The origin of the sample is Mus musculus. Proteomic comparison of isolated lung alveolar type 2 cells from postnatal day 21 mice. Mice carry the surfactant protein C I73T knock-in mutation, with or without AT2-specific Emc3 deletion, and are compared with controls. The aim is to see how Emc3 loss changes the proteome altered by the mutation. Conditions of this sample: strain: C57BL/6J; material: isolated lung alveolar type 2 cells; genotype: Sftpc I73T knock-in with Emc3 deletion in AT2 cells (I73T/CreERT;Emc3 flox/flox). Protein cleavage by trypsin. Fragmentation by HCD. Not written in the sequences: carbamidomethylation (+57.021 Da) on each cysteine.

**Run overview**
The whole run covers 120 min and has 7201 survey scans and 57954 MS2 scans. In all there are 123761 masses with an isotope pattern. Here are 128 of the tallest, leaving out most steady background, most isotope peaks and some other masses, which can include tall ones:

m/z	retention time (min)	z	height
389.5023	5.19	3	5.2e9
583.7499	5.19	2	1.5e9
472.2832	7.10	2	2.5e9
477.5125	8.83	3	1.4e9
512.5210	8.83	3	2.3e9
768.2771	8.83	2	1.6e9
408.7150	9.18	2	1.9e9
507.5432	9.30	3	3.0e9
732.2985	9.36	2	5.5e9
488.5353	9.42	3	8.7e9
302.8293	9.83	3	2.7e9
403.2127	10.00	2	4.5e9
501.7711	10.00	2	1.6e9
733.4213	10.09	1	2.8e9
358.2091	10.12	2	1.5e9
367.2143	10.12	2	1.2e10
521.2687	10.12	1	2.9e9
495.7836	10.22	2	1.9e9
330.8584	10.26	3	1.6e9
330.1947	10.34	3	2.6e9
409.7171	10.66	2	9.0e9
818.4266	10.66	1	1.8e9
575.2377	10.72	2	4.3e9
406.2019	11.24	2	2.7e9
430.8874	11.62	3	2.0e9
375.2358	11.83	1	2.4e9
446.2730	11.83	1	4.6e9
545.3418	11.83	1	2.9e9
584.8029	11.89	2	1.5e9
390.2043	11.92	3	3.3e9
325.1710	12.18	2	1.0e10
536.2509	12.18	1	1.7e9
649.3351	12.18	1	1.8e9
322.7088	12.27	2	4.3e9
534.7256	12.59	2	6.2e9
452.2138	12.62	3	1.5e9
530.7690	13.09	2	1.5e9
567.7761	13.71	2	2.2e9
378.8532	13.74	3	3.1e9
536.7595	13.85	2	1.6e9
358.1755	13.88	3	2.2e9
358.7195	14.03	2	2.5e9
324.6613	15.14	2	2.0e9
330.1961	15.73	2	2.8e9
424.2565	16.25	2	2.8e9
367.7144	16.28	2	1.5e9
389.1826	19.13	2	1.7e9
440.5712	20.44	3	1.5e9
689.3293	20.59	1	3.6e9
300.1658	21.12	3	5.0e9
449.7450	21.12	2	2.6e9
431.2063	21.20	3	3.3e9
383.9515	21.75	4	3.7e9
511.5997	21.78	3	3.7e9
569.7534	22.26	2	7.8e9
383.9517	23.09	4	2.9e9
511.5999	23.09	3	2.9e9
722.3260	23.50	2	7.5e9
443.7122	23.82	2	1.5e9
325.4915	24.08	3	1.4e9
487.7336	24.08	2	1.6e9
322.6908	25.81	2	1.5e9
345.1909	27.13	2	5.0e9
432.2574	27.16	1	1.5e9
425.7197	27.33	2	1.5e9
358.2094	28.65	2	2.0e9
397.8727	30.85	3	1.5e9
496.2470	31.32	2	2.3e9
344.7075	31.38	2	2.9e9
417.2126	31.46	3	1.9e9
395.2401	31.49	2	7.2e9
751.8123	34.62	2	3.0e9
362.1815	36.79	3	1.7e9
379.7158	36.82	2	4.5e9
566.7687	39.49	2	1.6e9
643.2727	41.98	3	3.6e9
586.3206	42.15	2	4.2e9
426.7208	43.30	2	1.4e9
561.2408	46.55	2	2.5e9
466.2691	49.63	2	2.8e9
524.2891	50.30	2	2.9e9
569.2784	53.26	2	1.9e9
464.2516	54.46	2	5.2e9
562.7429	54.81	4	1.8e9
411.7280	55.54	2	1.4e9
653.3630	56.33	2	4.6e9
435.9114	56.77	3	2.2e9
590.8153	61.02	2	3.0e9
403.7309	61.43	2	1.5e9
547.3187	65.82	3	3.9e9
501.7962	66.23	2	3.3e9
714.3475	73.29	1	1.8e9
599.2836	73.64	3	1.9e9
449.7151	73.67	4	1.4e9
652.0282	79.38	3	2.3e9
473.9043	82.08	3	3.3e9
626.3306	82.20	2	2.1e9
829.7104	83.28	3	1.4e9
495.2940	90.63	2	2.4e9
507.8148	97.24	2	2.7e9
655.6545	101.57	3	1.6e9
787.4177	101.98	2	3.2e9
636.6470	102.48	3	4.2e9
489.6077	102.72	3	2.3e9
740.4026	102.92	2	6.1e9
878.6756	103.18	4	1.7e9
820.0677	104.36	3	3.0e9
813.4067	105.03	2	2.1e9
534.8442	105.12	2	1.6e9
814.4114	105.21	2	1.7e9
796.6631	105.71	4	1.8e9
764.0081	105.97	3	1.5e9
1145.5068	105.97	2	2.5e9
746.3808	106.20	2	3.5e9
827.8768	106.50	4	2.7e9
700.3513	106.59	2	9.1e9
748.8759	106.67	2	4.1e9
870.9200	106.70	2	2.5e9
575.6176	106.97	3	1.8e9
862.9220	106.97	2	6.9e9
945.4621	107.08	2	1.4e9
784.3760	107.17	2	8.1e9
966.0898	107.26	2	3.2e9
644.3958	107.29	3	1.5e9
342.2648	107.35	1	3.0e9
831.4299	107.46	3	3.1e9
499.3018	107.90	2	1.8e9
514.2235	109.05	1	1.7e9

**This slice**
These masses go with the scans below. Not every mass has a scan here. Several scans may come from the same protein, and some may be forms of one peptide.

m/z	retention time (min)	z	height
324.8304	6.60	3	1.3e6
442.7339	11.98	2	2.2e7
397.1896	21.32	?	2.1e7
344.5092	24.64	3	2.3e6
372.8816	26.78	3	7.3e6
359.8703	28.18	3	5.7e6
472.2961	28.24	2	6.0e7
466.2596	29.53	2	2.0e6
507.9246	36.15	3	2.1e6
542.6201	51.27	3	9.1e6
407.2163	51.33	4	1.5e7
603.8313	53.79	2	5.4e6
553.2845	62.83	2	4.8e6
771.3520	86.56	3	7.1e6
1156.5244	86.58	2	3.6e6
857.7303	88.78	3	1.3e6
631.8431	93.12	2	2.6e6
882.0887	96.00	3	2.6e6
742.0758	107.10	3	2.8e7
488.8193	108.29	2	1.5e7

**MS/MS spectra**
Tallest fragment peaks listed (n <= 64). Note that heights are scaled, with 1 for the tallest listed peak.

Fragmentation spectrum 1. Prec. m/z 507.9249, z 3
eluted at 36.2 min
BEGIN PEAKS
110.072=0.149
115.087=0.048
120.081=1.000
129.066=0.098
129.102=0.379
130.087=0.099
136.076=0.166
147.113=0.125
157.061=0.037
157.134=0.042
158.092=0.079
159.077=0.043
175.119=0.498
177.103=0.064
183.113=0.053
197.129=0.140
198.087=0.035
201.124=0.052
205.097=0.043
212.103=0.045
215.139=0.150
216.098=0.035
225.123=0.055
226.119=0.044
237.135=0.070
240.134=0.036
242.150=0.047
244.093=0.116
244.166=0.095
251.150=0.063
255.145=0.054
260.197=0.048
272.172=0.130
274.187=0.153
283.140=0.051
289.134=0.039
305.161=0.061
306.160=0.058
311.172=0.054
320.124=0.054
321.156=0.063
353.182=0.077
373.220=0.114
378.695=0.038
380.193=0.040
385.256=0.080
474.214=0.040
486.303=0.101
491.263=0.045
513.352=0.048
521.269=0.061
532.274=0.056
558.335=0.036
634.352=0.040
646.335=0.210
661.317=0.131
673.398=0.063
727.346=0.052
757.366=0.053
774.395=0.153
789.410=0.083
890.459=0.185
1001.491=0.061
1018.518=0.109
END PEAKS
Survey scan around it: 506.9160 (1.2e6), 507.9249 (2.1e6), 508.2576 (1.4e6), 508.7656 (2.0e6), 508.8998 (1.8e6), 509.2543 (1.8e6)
Best hit: FGDAIQTKEEEVR
Reliability: 99%
Runners-up: none close
Source protein: Golgb1 protein (Golgb1, B2RWW2)
Fragment annotation: 120.081 (immonium F) | 158.092 (y1-NH3) | 175.119 (y1) | 177.103 (a2) | 205.097 (b2) | 244.093 (int GDA) | 274.187 (y2) | 320.124 (b3) | 532.274 (y4) | 661.317 (y5) | 789.410 (y6) | 890.459 (y7) | 1001.491 (y8-NH3) | 1018.518 (y8)

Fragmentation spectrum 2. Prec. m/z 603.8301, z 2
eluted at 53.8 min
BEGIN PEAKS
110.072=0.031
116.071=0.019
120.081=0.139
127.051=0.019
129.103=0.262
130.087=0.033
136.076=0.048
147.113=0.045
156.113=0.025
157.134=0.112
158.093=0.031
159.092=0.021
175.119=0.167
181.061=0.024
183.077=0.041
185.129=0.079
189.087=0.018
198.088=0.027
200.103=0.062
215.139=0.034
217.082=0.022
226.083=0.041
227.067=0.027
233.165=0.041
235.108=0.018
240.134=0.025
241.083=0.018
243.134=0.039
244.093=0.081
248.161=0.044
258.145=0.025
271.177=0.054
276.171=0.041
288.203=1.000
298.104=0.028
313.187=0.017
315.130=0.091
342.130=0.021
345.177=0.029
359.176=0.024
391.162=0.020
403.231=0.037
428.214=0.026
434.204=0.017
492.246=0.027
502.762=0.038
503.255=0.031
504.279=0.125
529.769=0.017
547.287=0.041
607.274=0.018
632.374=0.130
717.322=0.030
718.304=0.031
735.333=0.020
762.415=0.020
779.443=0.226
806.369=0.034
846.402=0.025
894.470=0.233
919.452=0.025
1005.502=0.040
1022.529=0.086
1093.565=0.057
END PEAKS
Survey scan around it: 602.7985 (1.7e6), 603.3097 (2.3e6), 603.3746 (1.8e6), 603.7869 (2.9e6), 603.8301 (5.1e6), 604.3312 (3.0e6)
Best hit: LENAFSEKIR
Reliability: 98%
Runners-up: none close
Source protein: Structure-specific endonuclease subunit SLX4 (Slx4, Q6P1D7)
Fragment annotation: 120.081 (immonium F) | 158.093 (y1-NH3) | 175.119 (y1) | 189.087 (int SE-CO) | 215.139 (a2) | 217.082 (int SE) | 226.083 (int EN-H2O) | 235.108 (int FS) | 240.134 (int EK-H2O) | 243.134 (b2) | 244.093 (int EN) | 258.145 (int EK) | 271.177 (y2-NH3) | 288.203 (y2) | 315.130 (int ENA) | 345.177 (int SEK) | 428.214 (b4) | 492.246 (int FSEK) | 547.287 (y9^2+) | 632.374 (y5) | 762.415 (y6-NH3) | 779.443 (y6) | 919.452 (b8) | 1093.565 (y9)

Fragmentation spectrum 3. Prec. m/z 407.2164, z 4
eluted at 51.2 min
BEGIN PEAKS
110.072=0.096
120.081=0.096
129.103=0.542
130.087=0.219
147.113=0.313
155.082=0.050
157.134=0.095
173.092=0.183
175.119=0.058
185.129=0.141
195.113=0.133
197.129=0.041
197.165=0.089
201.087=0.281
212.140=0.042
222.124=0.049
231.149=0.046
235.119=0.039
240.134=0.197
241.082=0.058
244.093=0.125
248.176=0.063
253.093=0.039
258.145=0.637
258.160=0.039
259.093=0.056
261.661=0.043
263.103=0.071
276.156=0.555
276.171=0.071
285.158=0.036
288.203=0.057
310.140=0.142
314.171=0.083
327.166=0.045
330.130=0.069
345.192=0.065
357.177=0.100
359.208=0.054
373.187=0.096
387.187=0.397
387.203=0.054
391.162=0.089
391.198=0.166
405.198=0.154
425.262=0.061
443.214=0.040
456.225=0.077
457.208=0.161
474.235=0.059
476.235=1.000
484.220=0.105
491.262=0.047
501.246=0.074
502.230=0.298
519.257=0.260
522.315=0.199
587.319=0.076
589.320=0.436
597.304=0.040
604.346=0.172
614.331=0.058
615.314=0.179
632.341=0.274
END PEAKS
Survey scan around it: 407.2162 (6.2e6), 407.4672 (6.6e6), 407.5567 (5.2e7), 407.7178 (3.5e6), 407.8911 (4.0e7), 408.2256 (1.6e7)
Best hit: APLDHELAQEPHLR
Reliability: 90%
Runners-up: none close
Source protein: Chloride intracellular channel protein 3 (Clic3, Q9D7P7)
Fragment annotation: 110.072 (immonium H) | 175.119 (y1) | 261.661 (y4^2+) | 288.203 (y2) | 425.262 (y3) | 522.315 (y4)

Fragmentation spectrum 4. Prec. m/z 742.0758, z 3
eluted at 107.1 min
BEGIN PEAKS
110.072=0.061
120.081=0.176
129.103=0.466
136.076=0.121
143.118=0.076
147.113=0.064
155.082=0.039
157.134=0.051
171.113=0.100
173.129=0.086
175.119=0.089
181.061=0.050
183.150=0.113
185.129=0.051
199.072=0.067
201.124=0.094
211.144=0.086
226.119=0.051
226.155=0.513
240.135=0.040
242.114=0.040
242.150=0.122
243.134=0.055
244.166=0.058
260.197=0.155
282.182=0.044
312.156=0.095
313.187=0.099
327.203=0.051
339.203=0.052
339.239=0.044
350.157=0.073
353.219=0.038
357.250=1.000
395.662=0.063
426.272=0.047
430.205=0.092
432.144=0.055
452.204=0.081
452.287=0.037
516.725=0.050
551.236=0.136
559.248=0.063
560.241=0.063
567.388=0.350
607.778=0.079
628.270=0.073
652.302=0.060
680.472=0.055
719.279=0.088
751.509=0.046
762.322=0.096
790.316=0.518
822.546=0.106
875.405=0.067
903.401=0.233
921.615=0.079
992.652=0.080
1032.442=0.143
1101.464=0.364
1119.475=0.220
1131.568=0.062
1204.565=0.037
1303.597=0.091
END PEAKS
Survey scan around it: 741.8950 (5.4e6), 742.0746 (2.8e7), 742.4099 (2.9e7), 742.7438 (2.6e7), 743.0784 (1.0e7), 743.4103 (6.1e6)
Best hit: RGTDECAIESIAVAAIPIPKL
Reliability: 99%
Runners-up: none close
Source protein: Dipeptidyl peptidase 1 (Ctsc, P97821)
Fragment annotation: 143.118 (int AV-CO) | 157.134 (int AI-CO) | 171.113 (int AV) | 173.129 (int SI-CO) | 183.150 (int IP-CO) | 185.129 (int AI) | 201.124 (int SI) | 211.144 (int IP) | 226.155 (int PK) | 242.150 (int AVA) | 243.134 (int IE) | 260.197 (y2) | 282.182 (int AIP) | 313.187 (int AVAA) | 339.239 (y3-H2O) | 353.219 (int AAIP) | 357.250 (y3) | 395.662 (b7^2+) | 430.205 (b4) | 452.204 (b8^2+) | 516.725 (b9^2+) | 551.236 (b10-H2O^2+) | 559.248 (b5) | 560.241 (b10^2+) | 567.388 (y5) | 607.778 (b11-H2O^2+) | 652.302 (b12^2+) | 680.472 (y6) | 719.279 (b6) | 751.509 (y7) | 762.322 (a7) | 790.316 (b7) | 822.546 (y8) | 875.405 (a8) | 903.401 (b8) | 921.615 (y9) | 992.652 (y10) | 1032.442 (b9) | 1101.464 (b10-H2O) | 1119.475 (b10) | 1303.597 (b12)

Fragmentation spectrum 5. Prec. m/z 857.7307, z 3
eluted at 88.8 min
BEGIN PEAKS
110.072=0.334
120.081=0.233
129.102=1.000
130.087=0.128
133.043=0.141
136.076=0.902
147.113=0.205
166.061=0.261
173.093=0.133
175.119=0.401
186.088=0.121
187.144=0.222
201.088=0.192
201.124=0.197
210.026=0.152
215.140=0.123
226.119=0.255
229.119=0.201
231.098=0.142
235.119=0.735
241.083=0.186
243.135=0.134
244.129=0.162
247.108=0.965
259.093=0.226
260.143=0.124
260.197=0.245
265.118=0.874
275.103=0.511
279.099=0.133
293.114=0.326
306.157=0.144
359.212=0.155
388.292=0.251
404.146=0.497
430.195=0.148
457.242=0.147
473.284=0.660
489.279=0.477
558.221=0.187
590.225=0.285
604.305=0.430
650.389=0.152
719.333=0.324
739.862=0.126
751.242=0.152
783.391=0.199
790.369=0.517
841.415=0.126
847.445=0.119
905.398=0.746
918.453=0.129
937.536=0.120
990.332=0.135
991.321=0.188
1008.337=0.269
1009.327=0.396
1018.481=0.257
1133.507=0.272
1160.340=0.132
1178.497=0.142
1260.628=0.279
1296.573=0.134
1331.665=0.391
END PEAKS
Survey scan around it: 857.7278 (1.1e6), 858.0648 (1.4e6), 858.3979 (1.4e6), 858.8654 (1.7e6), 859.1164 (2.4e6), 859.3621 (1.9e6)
Best hit: MKVWTSGQVEEYDLDADDINSR
Reliability: 99%
Runners-up: none close
Source protein: Aquaporin-1 (Aqp1, Q02013)
Fragment annotation: 136.076 (immonium Y) | 175.119 (y1) | 260.143 (b2) | 359.212 (b3) | 430.195 (int DINS) | 489.279 (y4) | 604.305 (y5) | 719.333 (y6) | 790.369 (y7) | 905.398 (y8) | 918.453 (b8) | 1018.481 (y9) | 1133.507 (y10) | 1296.573 (y11)

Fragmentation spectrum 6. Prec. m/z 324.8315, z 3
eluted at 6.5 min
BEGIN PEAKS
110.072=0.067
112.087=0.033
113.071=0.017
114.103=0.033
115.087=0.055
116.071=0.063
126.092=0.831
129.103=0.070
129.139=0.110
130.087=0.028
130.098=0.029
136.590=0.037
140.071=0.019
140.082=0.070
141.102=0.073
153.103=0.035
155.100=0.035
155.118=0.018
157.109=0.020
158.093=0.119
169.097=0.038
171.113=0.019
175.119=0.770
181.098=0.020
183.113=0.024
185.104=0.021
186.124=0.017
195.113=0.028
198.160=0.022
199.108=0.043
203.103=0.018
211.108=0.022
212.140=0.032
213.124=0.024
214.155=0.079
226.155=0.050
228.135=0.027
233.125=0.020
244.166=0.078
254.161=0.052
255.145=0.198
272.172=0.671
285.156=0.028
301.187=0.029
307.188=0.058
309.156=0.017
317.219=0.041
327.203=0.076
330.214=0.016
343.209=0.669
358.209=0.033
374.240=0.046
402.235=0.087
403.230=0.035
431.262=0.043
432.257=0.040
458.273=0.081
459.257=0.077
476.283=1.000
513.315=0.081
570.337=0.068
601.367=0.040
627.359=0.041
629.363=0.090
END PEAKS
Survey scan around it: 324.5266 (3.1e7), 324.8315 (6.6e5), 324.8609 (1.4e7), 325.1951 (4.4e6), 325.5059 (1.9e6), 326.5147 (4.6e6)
Best hit: TTETHVER
Reliability: 35%
Runners-up: none close
Source protein: Tyrosine-protein phosphatase non-receptor type 23 (Ptpn23, Q6PB44), if the peptide is right
Fragment annotation: 110.072 (immonium H) | 112.087 (immonium R-NH3) | 157.109 (y1-H2O) | 158.093 (y1-NH3) | 175.119 (y1) | 203.103 (b2) | 403.230 (y3)

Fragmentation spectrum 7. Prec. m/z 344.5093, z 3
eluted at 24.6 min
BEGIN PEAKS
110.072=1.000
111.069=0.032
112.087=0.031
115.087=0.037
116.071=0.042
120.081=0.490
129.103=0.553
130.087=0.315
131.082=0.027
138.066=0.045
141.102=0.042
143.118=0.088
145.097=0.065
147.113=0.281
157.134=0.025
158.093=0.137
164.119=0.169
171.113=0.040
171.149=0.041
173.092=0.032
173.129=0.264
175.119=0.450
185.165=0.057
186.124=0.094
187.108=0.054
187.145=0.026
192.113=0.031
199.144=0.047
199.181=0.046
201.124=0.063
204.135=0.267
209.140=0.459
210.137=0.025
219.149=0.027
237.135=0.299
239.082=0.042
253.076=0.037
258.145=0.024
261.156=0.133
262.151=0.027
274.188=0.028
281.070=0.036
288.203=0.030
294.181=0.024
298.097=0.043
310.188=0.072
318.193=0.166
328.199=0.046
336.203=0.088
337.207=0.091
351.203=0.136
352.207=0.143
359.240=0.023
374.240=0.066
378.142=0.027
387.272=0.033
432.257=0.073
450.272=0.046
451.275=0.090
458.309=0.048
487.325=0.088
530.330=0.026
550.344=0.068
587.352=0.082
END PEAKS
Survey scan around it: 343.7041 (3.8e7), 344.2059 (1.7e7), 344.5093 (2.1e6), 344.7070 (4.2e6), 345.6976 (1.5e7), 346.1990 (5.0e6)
Best hit: FCHEALVR
Reliability: 98%
Runners-up: none close
Source protein: Tyrosine-protein phosphatase non-receptor type 23 (Ptpn23, Q6PB44)
Fragment annotation: 110.072 (immonium H) | 112.087 (immonium R-NH3) | 120.081 (immonium F) | 158.093 (y1-NH3) | 175.119 (y1) | 274.188 (y2) | 294.181 (y5^2+) | 387.272 (y3) | 458.309 (y4) | 587.352 (y5)

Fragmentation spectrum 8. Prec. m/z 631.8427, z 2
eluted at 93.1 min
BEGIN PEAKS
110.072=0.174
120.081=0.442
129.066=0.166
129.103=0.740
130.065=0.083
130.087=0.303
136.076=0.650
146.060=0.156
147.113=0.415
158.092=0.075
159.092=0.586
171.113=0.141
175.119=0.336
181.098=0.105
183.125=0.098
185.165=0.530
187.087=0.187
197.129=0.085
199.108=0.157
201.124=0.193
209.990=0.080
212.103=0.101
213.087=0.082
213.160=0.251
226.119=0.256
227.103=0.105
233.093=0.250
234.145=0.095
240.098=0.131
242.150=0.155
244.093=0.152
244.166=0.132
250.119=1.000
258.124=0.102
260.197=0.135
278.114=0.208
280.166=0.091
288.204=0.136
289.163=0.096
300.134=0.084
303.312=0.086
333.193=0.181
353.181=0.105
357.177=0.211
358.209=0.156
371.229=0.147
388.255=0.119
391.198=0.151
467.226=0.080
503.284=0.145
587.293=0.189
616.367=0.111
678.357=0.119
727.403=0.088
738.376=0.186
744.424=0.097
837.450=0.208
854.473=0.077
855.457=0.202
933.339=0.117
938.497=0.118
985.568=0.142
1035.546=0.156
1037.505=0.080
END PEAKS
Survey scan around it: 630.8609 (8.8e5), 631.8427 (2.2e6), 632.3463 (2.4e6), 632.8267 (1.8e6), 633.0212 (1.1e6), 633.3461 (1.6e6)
Best hit: NYLQQLDQLK
Reliability: 99%
Runners-up: none close
Source protein: Golgb1 protein (Golgb1, B2RWW2)
Fragment annotation: 129.103 (y1-H2O) | 130.087 (y1-NH3) | 136.076 (immonium Y) | 147.113 (y1) | 250.119 (a2) | 260.197 (y2) | 278.114 (b2) | 357.177 (int QLD) | 371.229 (y3-NH3) | 388.255 (y3) | 391.198 (b3) | 503.284 (y4) | 616.367 (y5) | 727.403 (y6-NH3) | 744.424 (y6) | 854.473 (y7-H2O) | 855.457 (y7-NH3) | 985.568 (y8)

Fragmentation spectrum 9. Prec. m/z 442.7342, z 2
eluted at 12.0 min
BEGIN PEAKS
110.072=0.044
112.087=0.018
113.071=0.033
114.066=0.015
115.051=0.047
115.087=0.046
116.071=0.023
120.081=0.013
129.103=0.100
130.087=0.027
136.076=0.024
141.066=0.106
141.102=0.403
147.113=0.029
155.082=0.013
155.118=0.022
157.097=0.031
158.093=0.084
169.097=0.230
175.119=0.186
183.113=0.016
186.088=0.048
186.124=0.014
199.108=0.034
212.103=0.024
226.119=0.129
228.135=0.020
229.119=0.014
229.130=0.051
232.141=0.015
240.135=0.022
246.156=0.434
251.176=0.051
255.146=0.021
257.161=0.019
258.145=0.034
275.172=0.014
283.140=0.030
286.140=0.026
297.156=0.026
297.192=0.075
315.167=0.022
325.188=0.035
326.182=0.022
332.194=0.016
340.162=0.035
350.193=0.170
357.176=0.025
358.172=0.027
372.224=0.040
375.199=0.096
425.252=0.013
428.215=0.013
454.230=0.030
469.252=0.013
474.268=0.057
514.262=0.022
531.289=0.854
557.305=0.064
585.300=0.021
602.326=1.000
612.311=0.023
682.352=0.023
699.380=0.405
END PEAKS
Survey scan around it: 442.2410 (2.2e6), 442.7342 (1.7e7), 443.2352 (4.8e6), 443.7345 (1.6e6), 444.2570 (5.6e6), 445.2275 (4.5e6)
Best hit: GGAPAGVEAR
Reliability: 99%
Runners-up: none close
Source protein: Mitochondrial carrier homolog 1 (Mtch1, Q791T5)
Fragment annotation: 112.087 (immonium R-NH3) | 115.051 (b2) | 129.103 (int GV-CO) | 141.102 (int AP-CO) | 157.097 (int GV) | 158.093 (a3) | 169.097 (int AP) | 175.119 (y1) | 186.088 (b3) | 226.119 (int GAP) | 228.135 (int AGV) | 229.119 (int VE) | 229.130 (y2-NH3) | 240.135 (int APA) | 246.156 (y2) | 255.146 (a4) | 283.140 (b4) | 286.140 (int GVE) | 297.156 (int GAPA) | 325.188 (int PAGV) | 350.193 (y7^2+) | 357.176 (int AGVE) | 358.172 (y3-NH3) | 375.199 (y3) | 454.230 (int PAGVE) | 474.268 (y4) | 514.262 (y5-NH3) | 531.289 (y5) | 585.300 (y6-NH3) | 602.326 (y6) | 682.352 (y7-NH3) | 699.380 (y7)

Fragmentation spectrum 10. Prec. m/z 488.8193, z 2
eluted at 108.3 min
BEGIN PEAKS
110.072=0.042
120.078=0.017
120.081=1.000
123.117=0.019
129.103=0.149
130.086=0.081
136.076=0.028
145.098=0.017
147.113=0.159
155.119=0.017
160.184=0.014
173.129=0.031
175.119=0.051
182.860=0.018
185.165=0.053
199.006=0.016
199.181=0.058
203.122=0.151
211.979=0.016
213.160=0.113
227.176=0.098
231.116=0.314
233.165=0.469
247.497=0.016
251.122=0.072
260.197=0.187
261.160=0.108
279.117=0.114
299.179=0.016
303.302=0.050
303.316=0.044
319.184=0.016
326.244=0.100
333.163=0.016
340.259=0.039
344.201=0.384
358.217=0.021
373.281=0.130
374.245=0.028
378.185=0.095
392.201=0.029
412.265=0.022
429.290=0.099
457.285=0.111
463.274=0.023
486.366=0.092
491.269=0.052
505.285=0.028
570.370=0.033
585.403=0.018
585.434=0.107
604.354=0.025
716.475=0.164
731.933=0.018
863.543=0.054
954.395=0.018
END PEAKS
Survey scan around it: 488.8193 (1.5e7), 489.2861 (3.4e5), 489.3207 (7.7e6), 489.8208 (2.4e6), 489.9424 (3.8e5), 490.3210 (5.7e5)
Best hit: LFMVLLLK
Reliability: 99%
Runners-up: none close
Source protein: Chloride intracellular channel protein 3 (Clic3, Q9D7P7)
Fragment annotation: 120.081 (immonium F) | 129.103 (y1-H2O) | 130.086 (y1-NH3) | 147.113 (y1) | 185.165 (int VL-CO) | 199.181 (int LL-CO) | 203.122 (int MV-CO) | 213.160 (int VL) | 227.176 (int LL) | 231.116 (int MV) | 233.165 (a2) | 251.122 (int FM-CO) | 260.197 (y2) | 261.160 (b2) | 279.117 (int FM) | 326.244 (int VLL) | 340.259 (int LLL) | 344.201 (int MVL) | 373.281 (y3) | 378.185 (int FMV) | 392.201 (b3) | 457.285 (int MVLL) | 463.274 (a4) | 486.366 (y4) | 491.269 (b4) | 585.434 (y5) | 604.354 (b5) | 716.475 (y6) | 863.543 (y7)

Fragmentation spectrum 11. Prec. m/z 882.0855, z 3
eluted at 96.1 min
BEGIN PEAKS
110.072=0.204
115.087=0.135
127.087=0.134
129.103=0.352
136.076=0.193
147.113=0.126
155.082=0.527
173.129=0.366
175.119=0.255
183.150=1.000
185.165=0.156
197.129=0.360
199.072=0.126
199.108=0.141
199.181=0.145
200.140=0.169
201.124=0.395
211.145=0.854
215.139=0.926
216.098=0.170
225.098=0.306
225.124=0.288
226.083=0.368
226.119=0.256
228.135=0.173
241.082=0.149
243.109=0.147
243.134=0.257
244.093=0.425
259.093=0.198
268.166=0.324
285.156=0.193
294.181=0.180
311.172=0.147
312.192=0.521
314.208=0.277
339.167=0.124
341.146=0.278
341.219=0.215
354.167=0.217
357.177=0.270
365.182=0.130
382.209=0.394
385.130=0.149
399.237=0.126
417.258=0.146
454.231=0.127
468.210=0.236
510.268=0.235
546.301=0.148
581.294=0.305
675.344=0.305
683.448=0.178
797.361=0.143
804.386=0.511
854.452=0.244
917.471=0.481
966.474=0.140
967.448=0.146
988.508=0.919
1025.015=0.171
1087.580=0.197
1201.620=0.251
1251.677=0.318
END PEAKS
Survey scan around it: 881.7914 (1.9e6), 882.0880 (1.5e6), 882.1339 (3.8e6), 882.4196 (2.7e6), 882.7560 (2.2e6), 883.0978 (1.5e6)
Best hit: ELENLLSQEEEENVALEEENKR
Reliability: 90%
Runners-up: none close
Source protein: Golgb1 protein (Golgb1, B2RWW2)
Fragment annotation: 175.119 (y1) | 215.139 (a2) | 225.124 (b2-H2O) | 243.134 (b2) | 285.156 (int NVA) | 314.208 (int LLS) | 339.167 (int LEN-H2O) | 341.219 (int NLL) | 354.167 (b3-H2O) | 357.177 (int LEN) | 417.258 (y3) | 468.210 (b4-H2O) | 546.301 (y4) | 581.294 (b5-H2O) | 675.344 (y5) | 804.386 (y6) | 917.471 (y7) | 988.508 (y8) | 1087.580 (y9) | 1201.620 (y10)

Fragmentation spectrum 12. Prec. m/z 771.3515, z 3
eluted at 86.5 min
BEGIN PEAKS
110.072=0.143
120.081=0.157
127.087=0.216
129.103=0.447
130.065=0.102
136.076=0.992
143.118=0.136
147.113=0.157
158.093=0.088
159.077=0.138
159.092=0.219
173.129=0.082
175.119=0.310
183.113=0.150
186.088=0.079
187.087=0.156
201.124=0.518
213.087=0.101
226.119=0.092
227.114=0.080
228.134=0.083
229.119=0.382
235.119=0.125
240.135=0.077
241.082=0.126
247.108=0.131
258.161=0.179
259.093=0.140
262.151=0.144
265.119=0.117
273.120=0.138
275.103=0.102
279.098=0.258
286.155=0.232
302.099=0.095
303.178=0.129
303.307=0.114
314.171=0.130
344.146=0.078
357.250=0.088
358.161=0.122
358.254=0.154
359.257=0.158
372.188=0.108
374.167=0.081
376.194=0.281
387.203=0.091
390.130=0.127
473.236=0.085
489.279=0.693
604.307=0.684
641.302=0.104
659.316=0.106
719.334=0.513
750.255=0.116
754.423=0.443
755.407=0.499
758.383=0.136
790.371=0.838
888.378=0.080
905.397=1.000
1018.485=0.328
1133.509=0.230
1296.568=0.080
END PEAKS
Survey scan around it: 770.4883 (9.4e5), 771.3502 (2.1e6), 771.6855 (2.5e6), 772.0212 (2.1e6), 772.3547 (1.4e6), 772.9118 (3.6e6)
Compared with scan 5, the neutral mass is about 259.14 Da lighter. Recurring here: that scan's y4, y5, y6, y7, y8, y9, y10 and y11. Moved by the same mass: scan 5's b8 to 659.316 (b6 here).
Best hit: VWTSGQVEEYDLDADDINSR
Reliability: 99%
Runners-up: none close
Source protein: Aquaporin-1 (Aqp1, Q02013)
Fragment annotation: 136.076 (immonium Y) | 158.093 (y1-NH3) | 159.092 (immonium W) | 175.119 (y1) | 186.088 (int GQ) | 201.124 (int VE-CO) | 228.134 (int QV) | 229.119 (int VE) | 241.082 (int EE-H2O) | 258.161 (a2) | 259.093 (int EE) | 262.151 (y2) | 273.120 (int SGQ) | 279.098 (int YD) | 286.155 (b2) | 302.099 (int DAD) | 344.146 (int DLD) | 358.161 (int VEE) | 372.188 (int SGQV) | 374.167 (int TSGQ) | 376.194 (y3) | 387.203 (b3) | 489.279 (y4) | 604.307 (y5) | 641.302 (b6-H2O) | 659.316 (b6) | 719.334 (y6) | 758.383 (b7) | 790.371 (y7) | 888.378 (y8-NH3) | 905.397 (y8) | 1018.485 (y9) | 1133.509 (y10) | 1296.568 (y11)

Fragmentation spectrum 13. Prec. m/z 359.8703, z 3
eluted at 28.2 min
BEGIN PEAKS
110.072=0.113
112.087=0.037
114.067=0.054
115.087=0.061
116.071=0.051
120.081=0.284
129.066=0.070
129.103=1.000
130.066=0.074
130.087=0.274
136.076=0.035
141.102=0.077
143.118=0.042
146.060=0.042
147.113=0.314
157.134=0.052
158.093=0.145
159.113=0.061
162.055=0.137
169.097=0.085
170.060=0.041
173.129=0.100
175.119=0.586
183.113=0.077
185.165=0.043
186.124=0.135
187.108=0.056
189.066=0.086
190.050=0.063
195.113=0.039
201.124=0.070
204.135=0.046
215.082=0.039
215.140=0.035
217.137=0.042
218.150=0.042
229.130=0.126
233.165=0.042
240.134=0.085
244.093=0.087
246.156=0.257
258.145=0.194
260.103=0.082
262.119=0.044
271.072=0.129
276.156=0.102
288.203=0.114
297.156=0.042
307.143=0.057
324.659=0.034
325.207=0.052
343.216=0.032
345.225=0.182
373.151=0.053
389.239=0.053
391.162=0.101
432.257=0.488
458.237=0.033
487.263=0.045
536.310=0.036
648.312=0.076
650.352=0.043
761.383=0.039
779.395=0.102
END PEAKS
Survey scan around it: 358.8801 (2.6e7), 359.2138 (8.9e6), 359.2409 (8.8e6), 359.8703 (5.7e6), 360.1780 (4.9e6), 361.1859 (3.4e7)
Best hit: IGKENFIEK
Reliability: 99%
Runners-up: none close
Source protein: General vesicular transport factor p115 (Uso1, Q9Z1Z0)
Fragment annotation: 120.081 (immonium F) | 129.103 (y1-H2O) | 130.087 (y1-NH3) | 141.102 (b3-H2O^2+) | 143.118 (a2) | 147.113 (y1) | 258.145 (y2-H2O) | 276.156 (y2) | 373.151 (int ENF-H2O) | 389.239 (y3) | 391.162 (int ENF) | 536.310 (y4) | 650.352 (y5) | 761.383 (y6-H2O) | 779.395 (y6)

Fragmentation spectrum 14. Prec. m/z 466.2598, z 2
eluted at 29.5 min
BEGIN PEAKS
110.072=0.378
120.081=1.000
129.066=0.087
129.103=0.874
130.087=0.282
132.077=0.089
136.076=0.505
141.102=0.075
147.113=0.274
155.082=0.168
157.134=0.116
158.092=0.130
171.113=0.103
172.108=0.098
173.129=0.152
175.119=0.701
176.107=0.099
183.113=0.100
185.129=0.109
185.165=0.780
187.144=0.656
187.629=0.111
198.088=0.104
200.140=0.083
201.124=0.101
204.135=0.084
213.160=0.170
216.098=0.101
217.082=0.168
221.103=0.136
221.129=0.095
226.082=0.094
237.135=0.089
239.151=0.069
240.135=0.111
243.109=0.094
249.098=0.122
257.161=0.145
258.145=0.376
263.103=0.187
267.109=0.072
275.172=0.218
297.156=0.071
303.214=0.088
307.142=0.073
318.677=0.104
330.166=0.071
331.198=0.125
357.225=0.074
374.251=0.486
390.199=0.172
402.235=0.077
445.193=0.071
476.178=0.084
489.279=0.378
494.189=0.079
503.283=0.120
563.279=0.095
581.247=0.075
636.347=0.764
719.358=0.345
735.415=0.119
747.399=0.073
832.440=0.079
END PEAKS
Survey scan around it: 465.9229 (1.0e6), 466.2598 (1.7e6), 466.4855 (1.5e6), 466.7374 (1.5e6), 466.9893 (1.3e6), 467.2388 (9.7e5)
Best hit: VLSELDQK
Reliability: 99%
Runners-up: none close
Source protein: Tyrosine-protein phosphatase non-receptor type 23 (Ptpn23, Q6PB44)
Fragment annotation: 129.103 (y1-H2O) | 130.087 (y1-NH3) | 147.113 (y1) | 185.165 (a2) | 213.160 (b2) | 257.161 (y2-H2O) | 258.145 (y2-NH3) | 275.172 (y2) | 330.166 (int LSE) | 390.199 (y3) | 445.193 (int SELD) | 503.283 (y4) | 719.358 (y6) | 832.440 (y7)

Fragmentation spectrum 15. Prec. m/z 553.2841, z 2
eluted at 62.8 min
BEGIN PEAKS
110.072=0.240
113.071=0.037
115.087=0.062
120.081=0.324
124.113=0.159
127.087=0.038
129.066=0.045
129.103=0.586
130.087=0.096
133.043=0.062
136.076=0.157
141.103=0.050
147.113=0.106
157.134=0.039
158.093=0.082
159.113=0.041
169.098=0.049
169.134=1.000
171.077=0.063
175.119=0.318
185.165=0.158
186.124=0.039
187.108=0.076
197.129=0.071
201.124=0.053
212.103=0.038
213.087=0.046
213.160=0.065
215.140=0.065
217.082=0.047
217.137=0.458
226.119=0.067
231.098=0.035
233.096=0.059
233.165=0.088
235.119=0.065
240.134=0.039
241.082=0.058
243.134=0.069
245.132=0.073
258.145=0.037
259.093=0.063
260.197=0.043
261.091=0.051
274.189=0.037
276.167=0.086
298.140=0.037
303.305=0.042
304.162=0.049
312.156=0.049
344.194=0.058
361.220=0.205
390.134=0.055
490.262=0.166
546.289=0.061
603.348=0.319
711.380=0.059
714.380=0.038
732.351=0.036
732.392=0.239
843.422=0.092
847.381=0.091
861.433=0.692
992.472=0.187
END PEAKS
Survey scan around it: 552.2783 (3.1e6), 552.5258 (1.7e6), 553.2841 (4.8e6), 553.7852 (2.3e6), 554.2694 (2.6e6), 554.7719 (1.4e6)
Best hit: LMEELESVR
Reliability: 99%
Runners-up: none close
Source protein: Golgb1 protein (Golgb1, B2RWW2)
Fragment annotation: 158.093 (y1-NH3) | 175.119 (y1) | 217.137 (a2) | 245.132 (b2) | 274.189 (y2) | 344.194 (y3-NH3) | 361.220 (y3) | 390.134 (int MEE) | 490.262 (y4) | 603.348 (y5) | 714.380 (y6-H2O) | 732.392 (y6) | 843.422 (y7-H2O) | 861.433 (y7) | 992.472 (y8)

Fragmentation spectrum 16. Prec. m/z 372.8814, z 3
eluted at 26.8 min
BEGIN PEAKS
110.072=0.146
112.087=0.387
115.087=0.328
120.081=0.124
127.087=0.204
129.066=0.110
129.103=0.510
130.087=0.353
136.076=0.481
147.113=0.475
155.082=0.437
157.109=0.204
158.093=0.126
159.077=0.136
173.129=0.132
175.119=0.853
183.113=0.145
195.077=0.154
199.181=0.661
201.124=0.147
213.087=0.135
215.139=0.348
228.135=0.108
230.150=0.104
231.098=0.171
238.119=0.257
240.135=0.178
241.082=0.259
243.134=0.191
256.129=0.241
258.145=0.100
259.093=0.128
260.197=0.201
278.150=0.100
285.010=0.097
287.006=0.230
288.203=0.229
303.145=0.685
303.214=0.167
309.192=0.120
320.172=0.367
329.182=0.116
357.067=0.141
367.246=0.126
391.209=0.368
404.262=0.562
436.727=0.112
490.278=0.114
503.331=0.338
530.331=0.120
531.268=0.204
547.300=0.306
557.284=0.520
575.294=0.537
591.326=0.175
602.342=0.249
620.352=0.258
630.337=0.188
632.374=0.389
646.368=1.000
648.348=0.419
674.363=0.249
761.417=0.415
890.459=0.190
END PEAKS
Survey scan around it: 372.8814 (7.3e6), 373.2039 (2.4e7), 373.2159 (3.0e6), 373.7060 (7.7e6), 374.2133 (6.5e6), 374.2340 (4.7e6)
Best hit: LLEEEVTKR
Reliability: 99%
Runners-up: none close
Source protein: Golgb1 protein (Golgb1, B2RWW2)
Fragment annotation: 112.087 (immonium R-NH3) | 157.109 (y1-H2O) | 158.093 (y1-NH3) | 175.119 (y1) | 199.181 (a2) | 303.214 (y2) | 404.262 (y3) | 436.727 (y7-H2O^2+) | 503.331 (y4) | 632.374 (y5) | 761.417 (y6) | 890.459 (y7)

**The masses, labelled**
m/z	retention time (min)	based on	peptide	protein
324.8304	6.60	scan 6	TTETHVER (only a guess)	Ptpn23, if the peptide is right
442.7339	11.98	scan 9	GGAPAGVEAR	Mtch1
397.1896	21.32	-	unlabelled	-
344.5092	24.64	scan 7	FCHEALVR	Ptpn23
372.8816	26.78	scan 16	LLEEEVTKR	Golgb1
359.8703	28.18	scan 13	IGKENFIEK	Uso1
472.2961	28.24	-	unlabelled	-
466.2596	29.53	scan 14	VLSELDQK	Ptpn23
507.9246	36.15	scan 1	FGDAIQTKEEEVR	Golgb1
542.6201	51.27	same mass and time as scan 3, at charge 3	APLDHELAQEPHLR	Clic3
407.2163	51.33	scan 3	APLDHELAQEPHLR	Clic3
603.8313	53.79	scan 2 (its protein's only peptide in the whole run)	LENAFSEKIR	Slx4 (rests on one peptide)
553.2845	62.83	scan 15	LMEELESVR	Golgb1
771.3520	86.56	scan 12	VWTSGQVEEYDLDADDINSR	Aqp1
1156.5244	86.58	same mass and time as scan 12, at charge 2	VWTSGQVEEYDLDADDINSR	Aqp1
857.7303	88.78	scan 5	MKVWTSGQVEEYDLDADDINSR	Aqp1
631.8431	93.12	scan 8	NYLQQLDQLK	Golgb1
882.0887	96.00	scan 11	ELENLLSQEEEENVALEEENKR	Golgb1
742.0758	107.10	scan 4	RGTDECAIESIAVAAIPIPKL	Ctsc
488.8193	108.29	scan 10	LFMVLLLK	Clic3

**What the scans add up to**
- Scans 1, 8, 11, 15 and 16: 5 peptides of Golgb1 protein (Golgb1, B2RWW2). These scans cover residues 1575-1583, 1825-1834, 1874-1882, 2203-2215 and 2400-2421 of its 3238 residues.
- Scans 3 and 10: 2 peptides of Chloride intracellular channel protein 3 (Clic3, Q9D7P7). These scans cover residues 29-36 and 145-158 of its 237 residues.
- Scans 5 and 12: 2 peptides of Aquaporin-1 (Aqp1, Q02013). These scans cover residues 242-263 of its 269 residues.
- Scans 7 and 14: 2 peptides of Tyrosine-protein phosphatase non-receptor type 23 (Ptpn23, Q6PB44). These scans cover residues 645-652 and 1500-1507 of its 1692 residues. Scan 6 may belong here too.